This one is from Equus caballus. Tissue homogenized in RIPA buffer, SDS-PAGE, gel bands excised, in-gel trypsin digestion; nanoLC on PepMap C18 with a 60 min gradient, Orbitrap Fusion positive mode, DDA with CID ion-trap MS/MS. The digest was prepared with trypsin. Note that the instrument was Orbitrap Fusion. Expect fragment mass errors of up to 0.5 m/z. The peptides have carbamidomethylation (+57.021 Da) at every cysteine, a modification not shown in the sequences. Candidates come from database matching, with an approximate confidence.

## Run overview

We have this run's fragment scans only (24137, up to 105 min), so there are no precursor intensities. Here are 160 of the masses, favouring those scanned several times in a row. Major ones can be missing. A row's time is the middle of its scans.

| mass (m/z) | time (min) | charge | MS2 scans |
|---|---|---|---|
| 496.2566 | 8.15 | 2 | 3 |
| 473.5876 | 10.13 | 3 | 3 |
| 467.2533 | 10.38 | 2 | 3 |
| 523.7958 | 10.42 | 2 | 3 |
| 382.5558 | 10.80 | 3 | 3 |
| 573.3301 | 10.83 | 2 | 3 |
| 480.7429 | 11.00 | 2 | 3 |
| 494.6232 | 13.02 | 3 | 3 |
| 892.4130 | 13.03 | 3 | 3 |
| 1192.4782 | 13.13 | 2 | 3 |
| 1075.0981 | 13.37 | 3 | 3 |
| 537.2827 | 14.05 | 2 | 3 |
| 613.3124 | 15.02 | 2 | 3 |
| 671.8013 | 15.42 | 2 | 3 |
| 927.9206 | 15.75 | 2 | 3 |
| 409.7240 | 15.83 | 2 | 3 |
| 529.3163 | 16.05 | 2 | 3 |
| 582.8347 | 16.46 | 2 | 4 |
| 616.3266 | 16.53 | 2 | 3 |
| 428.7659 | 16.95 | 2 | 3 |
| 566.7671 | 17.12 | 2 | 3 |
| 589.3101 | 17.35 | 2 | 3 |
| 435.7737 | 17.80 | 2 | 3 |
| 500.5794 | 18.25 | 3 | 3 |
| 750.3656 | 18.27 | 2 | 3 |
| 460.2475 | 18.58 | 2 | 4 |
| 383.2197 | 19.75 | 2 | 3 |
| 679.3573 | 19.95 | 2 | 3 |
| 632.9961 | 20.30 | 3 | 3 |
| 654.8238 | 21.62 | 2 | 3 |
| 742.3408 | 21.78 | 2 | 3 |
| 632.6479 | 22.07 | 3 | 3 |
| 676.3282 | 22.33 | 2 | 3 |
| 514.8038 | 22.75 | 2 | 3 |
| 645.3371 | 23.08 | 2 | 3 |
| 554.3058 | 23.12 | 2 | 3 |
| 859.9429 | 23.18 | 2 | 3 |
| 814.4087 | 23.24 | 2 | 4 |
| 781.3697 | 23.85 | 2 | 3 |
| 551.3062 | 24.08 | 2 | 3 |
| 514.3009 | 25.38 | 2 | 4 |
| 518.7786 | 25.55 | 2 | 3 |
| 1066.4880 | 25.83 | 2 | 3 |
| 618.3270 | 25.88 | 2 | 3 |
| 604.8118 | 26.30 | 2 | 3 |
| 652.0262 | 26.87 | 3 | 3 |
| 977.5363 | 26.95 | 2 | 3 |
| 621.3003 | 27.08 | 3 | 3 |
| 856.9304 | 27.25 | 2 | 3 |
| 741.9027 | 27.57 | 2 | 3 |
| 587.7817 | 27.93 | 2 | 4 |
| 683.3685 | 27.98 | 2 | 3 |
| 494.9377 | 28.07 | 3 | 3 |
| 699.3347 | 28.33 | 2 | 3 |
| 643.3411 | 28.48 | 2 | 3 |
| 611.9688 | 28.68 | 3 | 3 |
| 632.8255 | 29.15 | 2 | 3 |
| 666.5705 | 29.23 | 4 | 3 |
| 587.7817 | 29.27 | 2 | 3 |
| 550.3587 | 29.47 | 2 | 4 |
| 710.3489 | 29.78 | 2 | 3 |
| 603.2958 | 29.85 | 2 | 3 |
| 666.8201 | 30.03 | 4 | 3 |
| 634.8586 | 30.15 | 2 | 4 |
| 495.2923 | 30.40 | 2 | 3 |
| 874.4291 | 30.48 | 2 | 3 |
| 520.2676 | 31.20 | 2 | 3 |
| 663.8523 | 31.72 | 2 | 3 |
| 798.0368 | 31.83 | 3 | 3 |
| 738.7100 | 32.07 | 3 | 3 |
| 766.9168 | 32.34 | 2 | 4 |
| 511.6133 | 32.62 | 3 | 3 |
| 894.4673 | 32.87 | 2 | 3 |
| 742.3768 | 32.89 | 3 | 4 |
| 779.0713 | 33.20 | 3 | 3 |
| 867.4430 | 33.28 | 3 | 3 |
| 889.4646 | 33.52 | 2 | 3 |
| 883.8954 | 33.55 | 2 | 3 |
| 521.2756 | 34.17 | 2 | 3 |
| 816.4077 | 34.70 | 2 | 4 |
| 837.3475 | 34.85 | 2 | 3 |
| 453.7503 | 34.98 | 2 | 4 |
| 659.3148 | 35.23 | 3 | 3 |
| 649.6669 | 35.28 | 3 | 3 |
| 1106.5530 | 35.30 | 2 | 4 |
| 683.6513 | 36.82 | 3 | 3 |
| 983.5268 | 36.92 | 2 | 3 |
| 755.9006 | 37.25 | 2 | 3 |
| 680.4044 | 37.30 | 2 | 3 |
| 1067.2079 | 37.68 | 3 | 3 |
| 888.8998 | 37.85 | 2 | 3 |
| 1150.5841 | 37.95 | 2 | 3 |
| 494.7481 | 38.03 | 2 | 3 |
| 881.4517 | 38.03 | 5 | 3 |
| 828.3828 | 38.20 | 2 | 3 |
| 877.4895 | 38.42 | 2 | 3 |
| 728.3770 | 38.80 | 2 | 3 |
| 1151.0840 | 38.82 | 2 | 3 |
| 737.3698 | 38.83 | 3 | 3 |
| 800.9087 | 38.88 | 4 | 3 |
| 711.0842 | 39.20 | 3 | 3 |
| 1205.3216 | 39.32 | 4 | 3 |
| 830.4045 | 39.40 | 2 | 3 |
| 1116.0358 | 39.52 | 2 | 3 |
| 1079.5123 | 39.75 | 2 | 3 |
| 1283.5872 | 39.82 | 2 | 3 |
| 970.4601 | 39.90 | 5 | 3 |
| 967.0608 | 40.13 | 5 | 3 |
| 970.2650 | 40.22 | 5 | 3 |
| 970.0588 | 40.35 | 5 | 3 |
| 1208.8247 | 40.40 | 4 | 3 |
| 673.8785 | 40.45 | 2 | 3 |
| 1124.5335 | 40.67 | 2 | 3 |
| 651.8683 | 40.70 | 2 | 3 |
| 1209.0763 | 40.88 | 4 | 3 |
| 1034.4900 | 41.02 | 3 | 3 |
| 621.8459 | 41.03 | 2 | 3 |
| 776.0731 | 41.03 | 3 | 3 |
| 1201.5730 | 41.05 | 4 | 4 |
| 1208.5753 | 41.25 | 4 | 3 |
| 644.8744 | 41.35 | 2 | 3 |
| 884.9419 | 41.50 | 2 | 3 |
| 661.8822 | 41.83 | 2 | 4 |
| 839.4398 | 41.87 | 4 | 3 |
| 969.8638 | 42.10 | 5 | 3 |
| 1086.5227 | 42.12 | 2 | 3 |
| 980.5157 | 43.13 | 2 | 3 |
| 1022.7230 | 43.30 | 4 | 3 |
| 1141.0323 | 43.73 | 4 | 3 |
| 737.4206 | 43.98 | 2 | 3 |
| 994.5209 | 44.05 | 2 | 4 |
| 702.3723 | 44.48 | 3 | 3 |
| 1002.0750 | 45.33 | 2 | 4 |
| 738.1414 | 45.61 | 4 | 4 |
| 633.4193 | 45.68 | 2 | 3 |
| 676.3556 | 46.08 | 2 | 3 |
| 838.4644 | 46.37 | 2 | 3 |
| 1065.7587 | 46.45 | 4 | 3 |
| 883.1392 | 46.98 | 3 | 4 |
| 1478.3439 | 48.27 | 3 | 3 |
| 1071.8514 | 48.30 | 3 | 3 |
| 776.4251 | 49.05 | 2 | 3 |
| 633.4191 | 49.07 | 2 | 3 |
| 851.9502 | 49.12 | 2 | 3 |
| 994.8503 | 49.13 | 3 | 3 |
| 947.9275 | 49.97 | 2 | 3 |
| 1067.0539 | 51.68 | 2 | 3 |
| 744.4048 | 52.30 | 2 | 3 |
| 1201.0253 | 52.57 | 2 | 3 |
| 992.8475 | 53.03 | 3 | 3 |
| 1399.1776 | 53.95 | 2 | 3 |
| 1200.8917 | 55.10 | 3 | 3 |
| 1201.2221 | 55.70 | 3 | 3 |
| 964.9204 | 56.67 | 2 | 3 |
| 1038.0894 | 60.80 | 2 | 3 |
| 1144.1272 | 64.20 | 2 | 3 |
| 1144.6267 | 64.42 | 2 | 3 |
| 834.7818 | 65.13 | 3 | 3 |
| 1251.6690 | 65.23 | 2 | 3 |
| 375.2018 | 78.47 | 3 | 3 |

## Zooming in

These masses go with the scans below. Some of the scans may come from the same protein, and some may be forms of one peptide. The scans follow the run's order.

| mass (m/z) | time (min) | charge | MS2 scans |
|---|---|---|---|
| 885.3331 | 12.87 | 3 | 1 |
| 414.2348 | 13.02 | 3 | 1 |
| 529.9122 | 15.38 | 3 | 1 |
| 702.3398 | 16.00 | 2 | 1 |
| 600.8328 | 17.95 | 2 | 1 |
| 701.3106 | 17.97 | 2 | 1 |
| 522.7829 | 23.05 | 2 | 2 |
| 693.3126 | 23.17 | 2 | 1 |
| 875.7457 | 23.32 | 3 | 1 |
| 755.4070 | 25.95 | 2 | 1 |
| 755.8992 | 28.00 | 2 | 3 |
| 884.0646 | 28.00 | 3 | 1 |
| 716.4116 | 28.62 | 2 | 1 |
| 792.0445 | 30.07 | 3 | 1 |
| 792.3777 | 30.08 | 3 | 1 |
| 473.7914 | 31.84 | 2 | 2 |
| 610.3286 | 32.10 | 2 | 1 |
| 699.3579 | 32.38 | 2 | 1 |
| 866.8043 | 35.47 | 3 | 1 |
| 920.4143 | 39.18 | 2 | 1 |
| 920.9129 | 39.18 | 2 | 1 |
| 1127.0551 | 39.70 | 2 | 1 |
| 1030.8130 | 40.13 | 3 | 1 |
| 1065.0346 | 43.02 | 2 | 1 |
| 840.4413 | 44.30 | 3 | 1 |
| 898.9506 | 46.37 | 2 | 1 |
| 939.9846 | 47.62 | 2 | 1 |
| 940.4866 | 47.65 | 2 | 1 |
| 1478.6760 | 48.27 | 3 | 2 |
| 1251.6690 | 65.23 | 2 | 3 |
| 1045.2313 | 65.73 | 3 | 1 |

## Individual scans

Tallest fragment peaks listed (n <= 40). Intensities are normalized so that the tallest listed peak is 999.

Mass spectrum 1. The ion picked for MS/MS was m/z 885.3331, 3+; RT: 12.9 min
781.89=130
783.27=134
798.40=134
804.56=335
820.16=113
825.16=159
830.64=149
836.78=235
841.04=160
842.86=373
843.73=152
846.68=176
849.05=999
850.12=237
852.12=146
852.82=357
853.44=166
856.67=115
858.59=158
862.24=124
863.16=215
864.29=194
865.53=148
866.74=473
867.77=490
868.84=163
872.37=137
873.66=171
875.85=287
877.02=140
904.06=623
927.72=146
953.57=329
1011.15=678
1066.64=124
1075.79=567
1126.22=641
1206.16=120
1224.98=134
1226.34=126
Possible identities:
- GADCTEDVDECAM[Oxidation]ANSNPCEHAGK (confidence 90%)
Assigned peaks: 1011.15 is y18++, 1126.22 is y20++, 904.06 is y16++, 1075.79 is y19++, 866.74 is y23+++, 842.86 is y22+++, 804.56 is y21+++, 953.57 is y17++, 846.68 is y15++, 798.40 is y7, 781.89 is y14++, 1206.16 is y21++

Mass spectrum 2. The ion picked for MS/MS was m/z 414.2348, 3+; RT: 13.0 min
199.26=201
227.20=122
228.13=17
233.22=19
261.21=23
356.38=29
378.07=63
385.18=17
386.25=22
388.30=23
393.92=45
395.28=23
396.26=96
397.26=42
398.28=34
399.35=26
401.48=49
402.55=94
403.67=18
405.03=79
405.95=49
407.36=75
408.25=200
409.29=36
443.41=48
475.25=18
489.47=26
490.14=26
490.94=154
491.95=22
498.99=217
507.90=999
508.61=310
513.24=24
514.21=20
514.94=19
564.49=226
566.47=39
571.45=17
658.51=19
Possible identities:
- LIEVQSSSLHK (confidence 99%)
Assigned peaks: 507.90 is y9++, 564.49 is y10++, 498.99 is y9-H2O++, 199.26 is a2 or y3++, 408.25 is precursor-H2O+++, 227.20 is b2, 443.41 is y8++, 393.92 is y7++, 356.38 is b3

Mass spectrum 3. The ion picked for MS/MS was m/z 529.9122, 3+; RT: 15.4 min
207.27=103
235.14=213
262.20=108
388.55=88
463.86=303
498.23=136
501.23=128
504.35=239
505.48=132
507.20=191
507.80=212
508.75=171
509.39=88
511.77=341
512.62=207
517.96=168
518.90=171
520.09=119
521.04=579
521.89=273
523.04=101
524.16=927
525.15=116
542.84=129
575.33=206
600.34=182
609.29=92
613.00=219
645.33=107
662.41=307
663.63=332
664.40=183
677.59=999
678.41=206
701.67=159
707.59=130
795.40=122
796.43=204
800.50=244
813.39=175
Possible identities:
- AYEENREM[Oxidation]FLNR (confidence 90%)
Assigned peaks: 677.59 is y10++, 524.16 is precursor-H2O+++, 613.00 is y9++, 235.14 is b2, 707.59 is b11++

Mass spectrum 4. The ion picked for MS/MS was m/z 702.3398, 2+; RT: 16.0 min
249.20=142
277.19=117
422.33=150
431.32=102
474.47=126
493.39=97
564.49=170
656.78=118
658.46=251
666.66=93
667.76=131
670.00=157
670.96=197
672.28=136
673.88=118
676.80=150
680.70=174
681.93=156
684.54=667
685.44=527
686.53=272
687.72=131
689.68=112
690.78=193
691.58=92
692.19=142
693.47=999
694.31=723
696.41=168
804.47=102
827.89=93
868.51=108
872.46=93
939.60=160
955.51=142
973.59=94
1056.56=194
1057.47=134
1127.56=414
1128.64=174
Possible identities:
- YLATSDM[Oxidation]LATSSK (confidence 99%)
Assigned peaks: 693.47 is precursor-H2O++, 1127.56 is y11, 1056.56 is y10, 1128.64 is y11 iso1, 564.49 is y11++, 422.33 is y4, 249.20 is a2, 955.51 is y9, 1057.47 is y10 iso1, 277.19 is b2, 868.51 is y8, 431.32 is b4-H2O, 493.39 is y5

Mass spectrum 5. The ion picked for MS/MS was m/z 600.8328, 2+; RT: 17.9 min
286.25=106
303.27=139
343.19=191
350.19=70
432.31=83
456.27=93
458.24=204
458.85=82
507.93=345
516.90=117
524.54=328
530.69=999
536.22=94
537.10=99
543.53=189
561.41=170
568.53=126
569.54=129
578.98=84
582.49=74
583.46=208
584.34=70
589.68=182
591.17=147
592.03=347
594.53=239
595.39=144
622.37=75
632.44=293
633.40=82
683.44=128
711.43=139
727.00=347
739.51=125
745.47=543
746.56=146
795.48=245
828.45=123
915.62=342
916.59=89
Possible identities:
- DAVGILAEEKR (confidence 99%)
Assigned peaks: 745.47 is y6, 592.03 is precursor-H2O++, 507.93 is y9++, 915.62 is y8, 632.44 is y5, 343.19 is b4, 543.53 is y10++, 561.41 is y4, 746.56 is y6 iso1, 303.27 is y2, 569.54 is b6, 286.25 is b3, 456.27 is b5, 916.59 is y8 iso1, 432.31 is y3, 633.40 is y5 iso1, 622.37 is b7-H2O

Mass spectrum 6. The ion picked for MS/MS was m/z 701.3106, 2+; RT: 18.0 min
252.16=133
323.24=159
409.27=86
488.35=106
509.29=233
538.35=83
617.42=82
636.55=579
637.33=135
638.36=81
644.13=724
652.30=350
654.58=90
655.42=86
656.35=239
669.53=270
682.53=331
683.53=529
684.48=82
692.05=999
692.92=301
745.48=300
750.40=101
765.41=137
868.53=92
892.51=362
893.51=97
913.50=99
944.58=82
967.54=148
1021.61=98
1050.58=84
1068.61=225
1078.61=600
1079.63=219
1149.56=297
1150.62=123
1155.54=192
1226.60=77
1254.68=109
Possible identities:
- VM[Oxidation]ENFINESM[Oxidation]R (confidence 99%)
Assigned peaks: 692.05 is precursor-H2O++, 652.30 is y5, 1155.54 is y9, 765.41 is y6, 750.40 is b6, 409.27 is y3, 538.35 is y4

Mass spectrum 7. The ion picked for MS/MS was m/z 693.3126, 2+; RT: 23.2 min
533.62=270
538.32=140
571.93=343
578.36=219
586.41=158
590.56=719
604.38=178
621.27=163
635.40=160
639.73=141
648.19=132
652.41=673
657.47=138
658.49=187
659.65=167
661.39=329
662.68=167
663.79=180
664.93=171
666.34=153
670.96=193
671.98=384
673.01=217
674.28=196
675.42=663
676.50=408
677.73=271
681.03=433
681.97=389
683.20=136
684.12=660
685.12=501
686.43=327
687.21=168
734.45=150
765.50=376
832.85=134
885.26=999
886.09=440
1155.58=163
Against scan 6, the neutral mass is about 16.00 Da lighter. Shared peaks include that scan's y4, y5, y6 and y9. Moved by the same mass: scan 6's b6 to 734.45.
Possible identities:
- VMENFINESM[Oxidation]R (confidence 90%)
Assigned peaks: 652.41 is y5, 684.12 is precursor-H2O++, 765.50 is y6, 578.36 is y9++, 604.38 is b5-NH3, 621.27 is b5, 1155.58 is y9, 734.45 is b6, 538.32 is y4

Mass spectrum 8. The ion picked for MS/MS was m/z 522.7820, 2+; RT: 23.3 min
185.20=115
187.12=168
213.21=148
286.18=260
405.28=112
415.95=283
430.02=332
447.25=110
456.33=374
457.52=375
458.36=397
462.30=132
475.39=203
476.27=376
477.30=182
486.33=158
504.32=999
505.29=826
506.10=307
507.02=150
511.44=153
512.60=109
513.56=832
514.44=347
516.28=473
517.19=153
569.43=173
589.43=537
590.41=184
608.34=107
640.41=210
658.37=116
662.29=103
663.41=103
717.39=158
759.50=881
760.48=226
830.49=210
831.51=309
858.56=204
Compared with scan 5, the neutral mass is about 156.10 Da lighter. Shared peaks include that scan's b3, b5 and b6. Shifted by that mass: that scan's b4 to 187.12 (b2 here), y4 to 405.28 (y3 here), y5 to 476.27 (y4 here), y6 to 589.43 (y5 here), y8 to 759.50 (y7 here).
Possible identities:
- DAVGILAEEK (confidence 99%)
Assigned peaks: 759.50 is y7, 513.56 is precursor-H2O++, 589.43 is y5, 476.27 is y4, 456.33 is b5, 430.02 is y8++, 286.18 is b3, 760.48 is y7 iso1, 640.41 is b7, 858.56 is y8, 590.41 is y5 iso1, 569.43 is b6, 187.12 is b2, 405.28 is y3

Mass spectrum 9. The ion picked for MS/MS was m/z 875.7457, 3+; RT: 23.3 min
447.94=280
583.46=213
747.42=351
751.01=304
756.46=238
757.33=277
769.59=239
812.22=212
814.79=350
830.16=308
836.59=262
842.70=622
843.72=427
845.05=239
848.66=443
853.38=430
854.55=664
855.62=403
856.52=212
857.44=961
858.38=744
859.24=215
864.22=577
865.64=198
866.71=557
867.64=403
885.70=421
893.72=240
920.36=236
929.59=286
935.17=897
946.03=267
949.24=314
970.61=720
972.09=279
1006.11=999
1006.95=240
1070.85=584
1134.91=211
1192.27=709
Possible identities:
- EIDQEAAVEM[Oxidation]SQLRDPQHDLER (confidence 90%)
Assigned peaks: 1006.11 is y17++, 935.17 is y15++, 970.61 is y16++, 1192.27 is y20++, 1070.85 is y18++, 866.71 is b15++, 885.70 is y14++, 747.42 is y12++, 447.94 is y7++, 757.33 is b7, 583.46 is y9++, 1134.91 is y19++

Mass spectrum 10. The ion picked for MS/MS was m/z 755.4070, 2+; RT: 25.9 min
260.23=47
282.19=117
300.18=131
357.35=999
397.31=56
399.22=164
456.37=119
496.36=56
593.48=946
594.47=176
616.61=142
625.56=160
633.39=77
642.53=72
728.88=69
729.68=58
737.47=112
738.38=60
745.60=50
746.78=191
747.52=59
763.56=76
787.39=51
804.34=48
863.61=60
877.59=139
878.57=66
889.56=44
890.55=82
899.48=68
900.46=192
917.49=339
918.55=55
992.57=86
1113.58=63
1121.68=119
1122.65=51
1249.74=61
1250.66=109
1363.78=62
Possible identities:
- LFQEDNGIPVHLK (confidence 99%)
Assigned peaks: 593.48 is y5, 917.49 is b8, 900.46 is b8-NH3, 746.78 is precursor-H2O++, 594.47 is y5 iso1, 625.56 is y11++, 616.61 is y11-H2O++, 877.59 is y8, 1121.68 is y10, 1250.66 is b11, 992.57 is y9, 633.39 is b5, 763.56 is y7, 899.48 is b8-H2O, 878.57 is y8 iso1, 1113.58 is b10, 1363.78 is b12, 1249.74 is y11, 747.52 is b6, 496.36 is y4, 397.31 is y3, 918.55 is b8 iso1, 1122.65 is y10 iso1, 787.39 is b7-NH3, 745.60 is y7-H2O, 804.34 is b7, 260.23 is y2, 889.56 is a8

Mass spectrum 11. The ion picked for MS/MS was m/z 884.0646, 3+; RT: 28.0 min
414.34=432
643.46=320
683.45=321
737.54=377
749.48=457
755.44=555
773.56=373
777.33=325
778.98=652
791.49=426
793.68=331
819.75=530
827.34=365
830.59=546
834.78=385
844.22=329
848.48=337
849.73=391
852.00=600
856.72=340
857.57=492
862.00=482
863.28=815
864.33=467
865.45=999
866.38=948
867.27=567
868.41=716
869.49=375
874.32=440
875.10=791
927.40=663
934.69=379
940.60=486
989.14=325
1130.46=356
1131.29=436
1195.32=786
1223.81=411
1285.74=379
Possible identities: unidentified

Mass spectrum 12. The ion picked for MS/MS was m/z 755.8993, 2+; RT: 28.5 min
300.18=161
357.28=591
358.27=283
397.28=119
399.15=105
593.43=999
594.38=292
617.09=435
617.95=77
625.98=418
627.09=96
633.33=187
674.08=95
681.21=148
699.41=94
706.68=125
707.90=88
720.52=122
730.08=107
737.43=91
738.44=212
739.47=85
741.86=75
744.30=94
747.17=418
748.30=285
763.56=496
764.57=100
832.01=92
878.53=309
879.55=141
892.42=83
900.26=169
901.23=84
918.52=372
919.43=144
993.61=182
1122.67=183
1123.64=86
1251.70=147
Against scan 10, this peptide measures about 0.98 Da heavier. Shared peaks include scan 10's b5, y3, y5, y7 and y11++.
Possible identities:
- LFQEDN[Deamidated]GIPVHLK (confidence 99%)
Assigned peaks: 593.43 is y5, 763.56 is y7, 625.98 is y11++, 747.17 is precursor-H2O++, 918.52 is b8, 878.53 is y8, 594.38 is y5 iso1, 633.33 is b5, 1122.67 is y10, 993.61 is y9, 1251.70 is b11, 919.43 is b8 iso1, 879.55 is y8 iso1, 397.28 is y3, 764.57 is y7 iso1, 699.41 is y12++, 1123.64 is y10 iso1

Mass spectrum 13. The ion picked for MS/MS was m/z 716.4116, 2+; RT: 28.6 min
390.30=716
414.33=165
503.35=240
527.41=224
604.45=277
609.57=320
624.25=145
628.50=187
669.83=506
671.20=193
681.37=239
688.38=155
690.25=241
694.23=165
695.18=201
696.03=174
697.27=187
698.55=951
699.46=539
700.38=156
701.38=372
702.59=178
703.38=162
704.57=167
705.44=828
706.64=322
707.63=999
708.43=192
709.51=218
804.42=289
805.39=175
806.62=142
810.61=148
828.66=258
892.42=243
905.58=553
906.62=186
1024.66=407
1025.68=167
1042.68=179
Possible identities:
- TLQAITVTTLSQR (confidence 99%)
Assigned peaks: 707.63 is precursor-H2O++, 705.44 is y6, 390.30 is y3, 905.58 is y8, 1024.66 is b10-H2O, 706.64 is y6 iso1, 609.57 is y11++, 804.42 is y7, 604.45 is y5, 828.66 is b8, 503.35 is y4, 527.41 is b5, 709.51 is b7-H2O, 628.50 is b6, 906.62 is y8 iso1, 1042.68 is b10, 805.39 is y7 iso1, 414.33 is b4, 810.61 is b8-H2O

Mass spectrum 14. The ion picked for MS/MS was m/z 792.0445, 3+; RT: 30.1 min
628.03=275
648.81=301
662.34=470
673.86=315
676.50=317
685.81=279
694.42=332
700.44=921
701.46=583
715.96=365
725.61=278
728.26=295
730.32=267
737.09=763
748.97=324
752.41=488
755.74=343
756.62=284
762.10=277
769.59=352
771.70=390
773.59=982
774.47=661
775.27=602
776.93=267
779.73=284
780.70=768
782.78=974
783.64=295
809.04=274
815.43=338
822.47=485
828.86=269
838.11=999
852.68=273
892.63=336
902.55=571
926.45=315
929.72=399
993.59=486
Possible identities: no confident match

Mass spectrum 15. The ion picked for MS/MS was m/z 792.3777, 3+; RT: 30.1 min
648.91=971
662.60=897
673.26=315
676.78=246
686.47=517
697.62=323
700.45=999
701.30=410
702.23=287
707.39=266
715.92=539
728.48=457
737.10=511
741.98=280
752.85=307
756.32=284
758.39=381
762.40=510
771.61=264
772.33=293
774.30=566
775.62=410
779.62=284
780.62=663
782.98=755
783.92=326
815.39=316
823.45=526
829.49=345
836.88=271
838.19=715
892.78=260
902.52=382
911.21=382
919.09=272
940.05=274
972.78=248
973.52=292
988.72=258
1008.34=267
Possible identities:
- ELVALM[Oxidation]SAIRDGEASDPEDPSR with an M+1 precursor (confidence 70%)
Assigned peaks: 700.45 is y6, 838.19 is b16++, 780.62 is b15++, 715.92 is y13++, 737.10 is b14++, 701.30 is y6 iso1, 902.52 is y8, 815.39 is y7, 772.33 is y14++, 973.52 is y9, 771.61 is b15-H2O++

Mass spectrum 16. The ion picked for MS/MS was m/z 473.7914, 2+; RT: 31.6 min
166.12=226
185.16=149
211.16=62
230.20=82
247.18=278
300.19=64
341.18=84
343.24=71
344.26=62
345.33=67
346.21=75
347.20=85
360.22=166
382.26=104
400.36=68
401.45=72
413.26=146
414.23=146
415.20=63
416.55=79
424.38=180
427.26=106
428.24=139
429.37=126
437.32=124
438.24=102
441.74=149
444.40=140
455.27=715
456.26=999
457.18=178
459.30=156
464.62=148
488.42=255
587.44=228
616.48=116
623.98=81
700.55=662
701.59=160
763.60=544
Possible identities:
- VM[Oxidation]LVSLLR (confidence 99%)
Assigned peaks: 700.55 is y6, 247.18 is b2, 488.42 is y4, 587.44 is y5, 424.38 is y7++, 360.22 is b3, 701.59 is y6 iso1, 459.30 is b4, 401.45 is y3, 343.24 is b3-NH3

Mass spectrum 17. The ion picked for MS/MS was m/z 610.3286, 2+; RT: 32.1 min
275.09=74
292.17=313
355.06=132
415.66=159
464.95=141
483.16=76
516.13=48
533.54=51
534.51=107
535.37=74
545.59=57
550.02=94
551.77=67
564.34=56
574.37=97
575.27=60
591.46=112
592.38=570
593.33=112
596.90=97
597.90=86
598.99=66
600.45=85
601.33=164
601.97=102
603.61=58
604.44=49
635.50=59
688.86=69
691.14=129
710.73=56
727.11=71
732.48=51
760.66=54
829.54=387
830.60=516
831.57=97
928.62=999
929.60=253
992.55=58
Possible identities:
- YQPVVDIVMR (confidence 90%)
Assigned peaks: 928.62 is y8, 292.17 is b2, 929.60 is y8 iso1, 601.33 is precursor-H2O++, 464.95 is y8++, 275.09 is b2-NH3, 732.48 is y6

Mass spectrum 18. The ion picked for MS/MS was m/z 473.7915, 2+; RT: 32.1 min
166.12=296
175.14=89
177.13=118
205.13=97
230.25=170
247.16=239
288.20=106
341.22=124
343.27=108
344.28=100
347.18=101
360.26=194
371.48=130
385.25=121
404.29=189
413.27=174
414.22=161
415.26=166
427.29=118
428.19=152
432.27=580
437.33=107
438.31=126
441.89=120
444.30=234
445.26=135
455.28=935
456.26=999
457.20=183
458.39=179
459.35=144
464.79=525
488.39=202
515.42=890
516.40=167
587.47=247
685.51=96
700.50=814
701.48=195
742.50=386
The same precursor as scan 16. The peaks in common include that scan's b2, b3, y4, y5 and y6.
Possible identities:
- VM[Oxidation]LVSLLR (confidence 99%)
Assigned peaks: 700.50 is y6, 464.79 is precursor-H2O++, 587.47 is y5, 247.16 is b2, 488.39 is y4, 701.48 is y6 iso1, 360.26 is b3, 288.20 is y2, 175.14 is y1

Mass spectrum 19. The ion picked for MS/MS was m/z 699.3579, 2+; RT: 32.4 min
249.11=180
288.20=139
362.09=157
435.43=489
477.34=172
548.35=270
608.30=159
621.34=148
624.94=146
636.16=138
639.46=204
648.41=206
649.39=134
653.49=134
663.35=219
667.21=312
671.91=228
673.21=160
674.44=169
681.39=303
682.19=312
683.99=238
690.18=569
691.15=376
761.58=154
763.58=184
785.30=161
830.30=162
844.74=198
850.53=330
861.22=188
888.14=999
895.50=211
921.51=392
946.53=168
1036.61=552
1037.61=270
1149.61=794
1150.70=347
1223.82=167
Possible identities:
- TM[Oxidation]LDASNTLFLR (confidence 99%)
Assigned peaks: 1149.61 is y10, 690.18 is precursor-H2O++, 1036.61 is y9, 435.43 is y3, 921.51 is y8, 1150.70 is y10 iso1, 850.53 is y7, 548.35 is b5 or y4, 1037.61 is y9 iso1, 763.58 is y6, 249.11 is b2, 477.34 is b4, 946.53 is b9-NH3, 1223.82 is b11, 362.09 is b3, 288.20 is y2

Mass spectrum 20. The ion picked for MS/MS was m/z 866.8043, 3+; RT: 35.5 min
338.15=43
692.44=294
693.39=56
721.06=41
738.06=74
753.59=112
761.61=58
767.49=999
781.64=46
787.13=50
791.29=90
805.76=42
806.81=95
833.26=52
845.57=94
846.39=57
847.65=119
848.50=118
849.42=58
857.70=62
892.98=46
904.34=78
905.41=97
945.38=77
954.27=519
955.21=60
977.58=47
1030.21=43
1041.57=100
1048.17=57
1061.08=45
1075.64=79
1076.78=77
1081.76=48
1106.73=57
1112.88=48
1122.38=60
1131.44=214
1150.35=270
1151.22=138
Possible identities:
- ESLSGQAAGRPLVASVGLNVPASVRY (confidence 60%)
Assigned peaks: 954.27 is b20++, 692.44 is y6, 1131.44 is b24++, 847.65 is b18++, 753.59 is b16-H2O++, 905.41 is y8, 806.81 is b25+++, 791.29 is y7 or b17++, 1075.64 is y10, 693.39 is y6 iso1, 1081.76 is b23++, 338.15 is y2

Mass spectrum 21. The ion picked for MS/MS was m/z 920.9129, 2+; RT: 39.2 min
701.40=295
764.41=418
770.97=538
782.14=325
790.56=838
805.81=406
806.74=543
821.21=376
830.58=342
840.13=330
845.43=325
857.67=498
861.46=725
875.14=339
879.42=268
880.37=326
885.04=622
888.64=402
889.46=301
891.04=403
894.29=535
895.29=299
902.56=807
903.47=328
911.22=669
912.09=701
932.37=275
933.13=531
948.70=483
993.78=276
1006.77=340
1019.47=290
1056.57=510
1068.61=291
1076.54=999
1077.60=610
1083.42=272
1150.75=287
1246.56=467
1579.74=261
Possible identities:
- FLWM[Oxidation]GLGSACNYYNK with an M+1 precursor (confidence 99%)
Assigned peaks: 1076.54 is y9, 790.56 is y13++, 861.46 is y6, 911.22 is precursor-H2O++, 1077.60 is y9 iso1, 1246.56 is y11, 764.41 is b6, 701.40 is y5, 1019.47 is y8, 932.37 is y7, 1579.74 is y13 or b13

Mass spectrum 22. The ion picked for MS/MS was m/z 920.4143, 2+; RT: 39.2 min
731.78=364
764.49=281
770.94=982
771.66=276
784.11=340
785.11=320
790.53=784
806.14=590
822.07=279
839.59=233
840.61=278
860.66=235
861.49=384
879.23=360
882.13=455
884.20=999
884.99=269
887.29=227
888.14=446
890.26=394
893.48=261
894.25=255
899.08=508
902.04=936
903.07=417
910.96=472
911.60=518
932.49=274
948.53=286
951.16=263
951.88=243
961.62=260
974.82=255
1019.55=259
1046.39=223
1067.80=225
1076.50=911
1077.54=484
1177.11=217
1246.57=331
Possible identities:
- FLWM[Oxidation]GLGSACNYYNK (confidence 90%)
Assigned peaks: 1076.50 is y9, 790.53 is y13++, 911.60 is precursor-H2O++, 1077.54 is y9 iso1, 861.49 is y6, 1246.57 is y11, 764.49 is b6, 932.49 is y7, 961.62 is b9-H2O, 1019.55 is y8

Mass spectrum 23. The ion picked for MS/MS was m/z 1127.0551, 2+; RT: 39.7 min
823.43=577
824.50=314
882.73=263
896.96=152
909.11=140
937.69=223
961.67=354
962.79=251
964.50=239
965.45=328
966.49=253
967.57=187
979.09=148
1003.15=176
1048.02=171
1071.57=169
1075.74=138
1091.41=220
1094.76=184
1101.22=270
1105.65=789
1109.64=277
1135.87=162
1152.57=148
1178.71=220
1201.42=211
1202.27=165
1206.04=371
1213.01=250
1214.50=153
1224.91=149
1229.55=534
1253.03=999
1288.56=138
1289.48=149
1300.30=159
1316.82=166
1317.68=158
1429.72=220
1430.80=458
Possible identities:
- AVEILAQEM[Oxidation]VTDLPSSFEEK with an M+1 precursor (confidence 45%)
Assigned peaks: 823.43 is y7, 824.50 is y7 iso1, 1429.72 is b13, 1201.42 is b11, 1316.82 is b12, 1202.27 is b11 iso1, 1317.68 is b12 iso1, 1152.57 is y10

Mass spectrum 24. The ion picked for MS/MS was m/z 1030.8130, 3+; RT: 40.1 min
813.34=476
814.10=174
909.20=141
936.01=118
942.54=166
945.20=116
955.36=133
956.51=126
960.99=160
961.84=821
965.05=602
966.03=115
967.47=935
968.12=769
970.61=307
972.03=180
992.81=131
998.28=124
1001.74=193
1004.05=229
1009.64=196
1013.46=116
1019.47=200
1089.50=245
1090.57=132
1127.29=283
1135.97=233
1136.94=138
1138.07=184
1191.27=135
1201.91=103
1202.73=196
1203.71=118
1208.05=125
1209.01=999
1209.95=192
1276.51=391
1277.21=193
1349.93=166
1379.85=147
Possible identities:
- FGSTFGLQYM[Oxidation]GM[Oxidation]HENGVIFNNNPAVWK (confidence 90%)
Assigned peaks: 1276.51 is y22++, 1127.29 is y19++, 1089.50 is y9, 1202.73 is y10, 1001.74 is b18++ or b9, 972.03 is y17++, 942.54 is y8, 1349.93 is y23++, 1379.85 is b25++, 1191.27 is y20++, 1090.57 is y9 iso1, 1203.71 is y10 iso1, 945.20 is b17++

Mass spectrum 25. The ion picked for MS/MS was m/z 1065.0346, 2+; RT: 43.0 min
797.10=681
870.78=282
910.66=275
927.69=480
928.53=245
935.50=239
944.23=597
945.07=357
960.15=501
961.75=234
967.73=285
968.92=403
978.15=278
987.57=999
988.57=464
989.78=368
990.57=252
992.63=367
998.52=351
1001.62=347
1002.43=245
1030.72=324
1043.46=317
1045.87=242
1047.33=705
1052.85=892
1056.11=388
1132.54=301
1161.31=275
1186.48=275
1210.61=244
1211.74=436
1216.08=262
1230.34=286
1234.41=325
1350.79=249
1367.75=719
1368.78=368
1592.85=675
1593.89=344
Possible identities:
- LEFFPKPNEFTLENFEK (confidence 90%)
Assigned peaks: 1367.75 is y11, 797.10 is y13++ or b13++, 1592.85 is y13, 944.23 is y15++, 927.69 is b15++, 1056.11 is precursor-H2O++, 1368.78 is y11 iso1, 1593.89 is y13 iso1, 870.78 is y14++, 1350.79 is b11

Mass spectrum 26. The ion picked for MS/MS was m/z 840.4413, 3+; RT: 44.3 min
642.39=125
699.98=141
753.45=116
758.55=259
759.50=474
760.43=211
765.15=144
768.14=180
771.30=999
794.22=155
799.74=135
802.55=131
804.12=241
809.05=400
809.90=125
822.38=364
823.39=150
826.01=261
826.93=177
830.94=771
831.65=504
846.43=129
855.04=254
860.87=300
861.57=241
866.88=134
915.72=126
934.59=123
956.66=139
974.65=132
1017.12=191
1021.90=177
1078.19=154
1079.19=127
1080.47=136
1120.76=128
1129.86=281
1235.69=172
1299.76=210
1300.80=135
Possible identities:
- IFTAEKLEDHVDFATDLILAEK with an M+1 precursor (confidence 70%)
Assigned peaks: 809.05 is b14++, 1129.86 is y20++, 1235.69 is y11, 794.22 is y14++, 699.98 is b12++, 802.55 is y21+++, 1120.76 is y10 or y20-H2O++, 642.39 is b11++

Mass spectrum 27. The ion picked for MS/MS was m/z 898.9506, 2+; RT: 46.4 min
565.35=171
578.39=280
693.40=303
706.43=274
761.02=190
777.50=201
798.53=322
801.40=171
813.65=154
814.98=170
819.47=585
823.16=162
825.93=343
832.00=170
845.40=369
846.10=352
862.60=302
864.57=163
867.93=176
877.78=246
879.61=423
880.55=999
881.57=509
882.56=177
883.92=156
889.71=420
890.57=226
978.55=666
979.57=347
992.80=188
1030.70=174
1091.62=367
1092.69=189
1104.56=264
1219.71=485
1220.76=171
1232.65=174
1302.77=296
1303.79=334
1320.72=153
Possible identities:
- SHNILQWVLQTDSQQ (confidence 99%)
Assigned peaks: 978.55 is b8, 819.47 is y7, 1219.71 is b10, 879.61 is b7, 889.71 is precursor-H2O++, 1091.62 is b9, 979.57 is b8 iso1, 825.93 is b14++, 693.40 is b6, 1302.77 is b11-H2O, 578.39 is y5, 706.43 is y6, 1104.56 is y9, 1092.69 is b9 iso1, 1232.65 is y10, 565.35 is b5, 801.40 is y7-H2O, 1220.76 is b10 iso1, 1320.72 is b11

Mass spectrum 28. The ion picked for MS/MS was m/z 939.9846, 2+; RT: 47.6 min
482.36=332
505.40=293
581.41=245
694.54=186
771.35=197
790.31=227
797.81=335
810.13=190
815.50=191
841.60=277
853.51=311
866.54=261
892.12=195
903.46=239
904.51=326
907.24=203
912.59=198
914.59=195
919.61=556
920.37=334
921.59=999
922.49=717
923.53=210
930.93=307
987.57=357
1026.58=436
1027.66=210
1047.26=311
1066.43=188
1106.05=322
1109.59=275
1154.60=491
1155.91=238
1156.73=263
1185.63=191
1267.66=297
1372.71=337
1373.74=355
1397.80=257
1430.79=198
Possible identities:
- LGDYYLQNAFLVAYTK (confidence 99%)
Assigned peaks: 1154.60 is y10, 1026.58 is y9, 797.81 is y13++, 482.36 is y4, 853.51 is b7, 930.93 is precursor-H2O++, 1267.66 is y11, 841.60 is y7, 1397.80 is b12, 581.41 is y5, 1027.66 is y9 iso1, 1430.79 is y12, 912.59 is y8, 1185.63 is b10, 694.54 is y6

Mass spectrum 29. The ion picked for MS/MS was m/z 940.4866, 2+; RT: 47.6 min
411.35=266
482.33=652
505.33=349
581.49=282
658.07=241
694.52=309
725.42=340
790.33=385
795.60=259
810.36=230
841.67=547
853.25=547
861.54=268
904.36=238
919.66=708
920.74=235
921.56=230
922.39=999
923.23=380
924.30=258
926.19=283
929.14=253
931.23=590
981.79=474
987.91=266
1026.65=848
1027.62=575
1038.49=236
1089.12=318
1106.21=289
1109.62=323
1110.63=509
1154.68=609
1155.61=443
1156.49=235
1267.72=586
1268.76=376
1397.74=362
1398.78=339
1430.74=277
Possible identities:
- LGDYYLQNAFLVAYTK with an M+1 precursor (confidence 99%)
Assigned peaks: 1026.65 is y9, 482.33 is y4, 1154.68 is y10, 931.23 is precursor-H2O++, 1267.72 is y11, 1027.62 is y9 iso1, 841.67 is y7, 1155.61 is y10 iso1, 1268.76 is y11 iso1, 1397.74 is b12, 725.42 is b6, 1398.78 is b12 iso1, 694.52 is y6, 581.49 is y5, 1430.74 is y12, 411.35 is y3, 1038.49 is b9

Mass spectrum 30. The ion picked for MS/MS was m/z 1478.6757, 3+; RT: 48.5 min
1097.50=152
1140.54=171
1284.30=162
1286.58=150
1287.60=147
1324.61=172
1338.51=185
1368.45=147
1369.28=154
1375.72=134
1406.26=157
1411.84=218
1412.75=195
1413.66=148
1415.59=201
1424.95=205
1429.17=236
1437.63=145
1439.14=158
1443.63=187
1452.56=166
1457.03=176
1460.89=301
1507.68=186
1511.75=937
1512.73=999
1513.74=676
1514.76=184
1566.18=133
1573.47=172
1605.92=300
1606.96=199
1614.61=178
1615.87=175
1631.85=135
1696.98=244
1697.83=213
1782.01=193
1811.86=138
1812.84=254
Possible identities:
- FGM[Oxidation]DKIYEGQVEVTGDEYNVESIDGQPGAFTCYLDAGLAR with an M+3 precursor (confidence 55%)
Assigned peaks: 1512.73 is b13, 1511.75 is y14, 1513.74 is b13 iso1, 1460.89 is b26++, 1696.98 is y16, 1697.83 is y16 iso1, 1573.47 is b29++, 1286.58 is y11, 1287.60 is y11 iso1, 1368.45 is b24++, 1811.86 is y17

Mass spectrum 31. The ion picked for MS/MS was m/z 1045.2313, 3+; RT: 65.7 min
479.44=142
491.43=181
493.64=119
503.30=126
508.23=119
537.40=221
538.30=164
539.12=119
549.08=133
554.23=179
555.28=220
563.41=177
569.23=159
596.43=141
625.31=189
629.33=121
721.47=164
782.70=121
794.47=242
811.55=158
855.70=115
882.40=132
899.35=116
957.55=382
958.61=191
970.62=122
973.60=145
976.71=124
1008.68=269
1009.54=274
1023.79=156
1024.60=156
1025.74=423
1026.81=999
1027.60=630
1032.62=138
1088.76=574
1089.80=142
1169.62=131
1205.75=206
Possible identities:
- AAAAAAQSGTPGPVFVELPIDVLYPYFIVR with an M+1 precursor (confidence 60%)
Assigned peaks: 1088.76 is b23++, 957.55 is y7, 794.47 is y6, 555.28 is b7, 958.61 is y7 iso1, 625.31 is b8-NH3, 973.60 is b21-H2O++, 479.44 is y7++, 1169.62 is y9

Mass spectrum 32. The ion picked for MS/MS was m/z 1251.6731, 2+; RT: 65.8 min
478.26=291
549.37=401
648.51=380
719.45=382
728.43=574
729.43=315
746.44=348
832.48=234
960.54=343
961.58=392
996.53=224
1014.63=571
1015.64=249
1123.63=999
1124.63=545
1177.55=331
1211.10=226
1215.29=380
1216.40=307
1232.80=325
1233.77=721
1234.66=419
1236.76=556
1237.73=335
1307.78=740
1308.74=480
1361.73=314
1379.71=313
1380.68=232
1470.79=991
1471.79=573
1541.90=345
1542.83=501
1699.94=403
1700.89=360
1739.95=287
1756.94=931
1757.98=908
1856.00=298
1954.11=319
Possible identities:
- ATM[Oxidation]ILTVGGTAYAIYQLAVASFPK (confidence 99%)
Assigned peaks: 1123.63 is y10, 1470.79 is y13, 1756.94 is y17, 1757.98 is y17 iso1, 1307.78 is y12, 728.43 is b7-H2O, 1471.79 is y13 iso1, 1014.63 is b11-H2O, 1236.76 is y11, 1124.63 is y10 iso1, 1542.83 is b15, 1308.74 is y12 iso1, 1699.94 is y16, 549.37 is y5, 961.58 is b10, 719.45 is y7, 648.51 is y6, 1700.89 is y16 iso1, 746.44 is b7, 1541.90 is y14, 960.54 is y9, 1237.73 is y11 iso1, 1954.11 is b19, 729.43 is b7-H2O iso1, 1361.73 is b14-H2O, 1379.71 is b14, 1856.00 is y18, 478.26 is y4, 1739.95 is y17-NH3, 1015.64 is b11-H2O iso1, 832.48 is y8 or a9, 1380.68 is b14 iso1

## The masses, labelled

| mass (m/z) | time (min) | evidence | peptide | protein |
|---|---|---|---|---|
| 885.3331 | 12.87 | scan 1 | GADCTEDVDECAM[Oxidation]ANSNPCEHAGK | NOTCH2 |
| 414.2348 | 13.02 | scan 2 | LIEVQSSSLHK | ERMP1 |
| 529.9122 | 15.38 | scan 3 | AYEENREM[Oxidation]FLNR | AFP |
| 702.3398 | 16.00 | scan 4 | YLATSDM[Oxidation]LATSSK | ERMP1 |
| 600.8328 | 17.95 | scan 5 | DAVGILAEEKR | CYP19A1 |
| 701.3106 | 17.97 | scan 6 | VM[Oxidation]ENFINESM[Oxidation]R | CYP19A1 |
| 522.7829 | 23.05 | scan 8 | DAVGILAEEK | CYP19A1 |
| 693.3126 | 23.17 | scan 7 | VMENFINESM[Oxidation]R | CYP19A1 |
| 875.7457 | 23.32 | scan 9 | EIDQEAAVEM[Oxidation]SQLRDPQHDLER | UQCRFS1 |
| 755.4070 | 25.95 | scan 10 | LFQEDNGIPVHLK | COX7A2 |
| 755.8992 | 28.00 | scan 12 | LFQEDN[Deamidated]GIPVHLK | COX7A2 |
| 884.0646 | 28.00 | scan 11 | no label | - |
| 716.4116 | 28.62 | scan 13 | TLQAITVTTLSQR | AFP |
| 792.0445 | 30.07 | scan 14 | no label | - |
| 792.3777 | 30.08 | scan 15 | ELVALM[Oxidation]SAIRDGEASDPEDPSR with an M+1 precursor (uncertain) | LTA4H, if the peptide is right |
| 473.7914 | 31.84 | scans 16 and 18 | VM[Oxidation]LVSLLR | CYP19A1 |
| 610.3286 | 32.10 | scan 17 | YQPVVDIVMR | CYP19A1 |
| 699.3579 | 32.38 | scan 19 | TM[Oxidation]LDASNTLFLR | CYP19A1 |
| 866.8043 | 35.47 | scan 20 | ESLSGQAAGRPLVASVGLNVPASVRY (uncertain) | UQCRFS1, if the peptide is right |
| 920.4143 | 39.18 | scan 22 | FLWM[Oxidation]GLGSACNYYNK | CYP19A1 |
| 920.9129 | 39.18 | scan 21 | FLWM[Oxidation]GLGSACNYYNK with an M+1 precursor | CYP19A1 |
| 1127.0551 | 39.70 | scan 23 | AVEILAQEM[Oxidation]VTDLPSSFEEK with an M+1 precursor (only a guess) | SCP2, if the peptide is right |
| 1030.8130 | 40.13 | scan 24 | FGSTFGLQYM[Oxidation]GM[Oxidation]HENGVIFNNNPAVWK | CYP19A1 |
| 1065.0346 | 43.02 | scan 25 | LEFFPKPNEFTLENFEK | CYP19A1 |
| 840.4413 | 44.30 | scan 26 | IFTAEKLEDHVDFATDLILAEK with an M+1 precursor (uncertain) | CYP19A1, if the peptide is right |
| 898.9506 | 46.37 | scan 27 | SHNILQWVLQTDSQQ | LRRC59 |
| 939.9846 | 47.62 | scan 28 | LGDYYLQNAFLVAYTK | AFP |
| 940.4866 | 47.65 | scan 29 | LGDYYLQNAFLVAYTK with an M+1 precursor | AFP |
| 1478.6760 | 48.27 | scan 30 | FGM[Oxidation]DKIYEGQVEVTGDEYNVESIDGQPGAFTCYLDAGLAR with an M+3 precursor (uncertain) | RPL5, if the peptide is right |
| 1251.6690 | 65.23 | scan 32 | ATM[Oxidation]ILTVGGTAYAIYQLAVASFPK | COX7A2 |
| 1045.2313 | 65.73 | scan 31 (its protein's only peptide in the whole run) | AAAAAAQSGTPGPVFVELPIDVLYPYFIVR with an M+1 precursor (uncertain) | ILVBL, if the peptide is right (rests on one peptide) |

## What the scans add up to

- Scans 2 and 4: 2 peptides of Endoplasmic reticulum metallopeptidase 1 (ERMP1, F6ZFR4). These scans cover residues 137-147 and 372-384 of its 900 residues.
- Scans 3, 13, 28 and 29: 3 peptides of Alpha-fetoprotein (AFP, P49066). These scans cover residues 150-161, 234-246 and 422-437 of its 609 residues.
- Scans 5, 6, 7, 8, 16, 17, 18, 19, 21, 22, 24 and 25: 9 peptides of Aromatase (CYP19A1, O46512). These scans cover residues 65-79, 116-142, 194-205, 253-263, 355-375, 404-420 and 449-456 of its 503 residues. Scan 26 may belong here too.
- Scans 10, 12 and 32: 2 peptides of Cytochrome c oxidase subunit 7A2, mitochondrial (COX7A2, A0A9L0RJM5). These scans cover residues 66-78 and 89-112 of its 115 residues.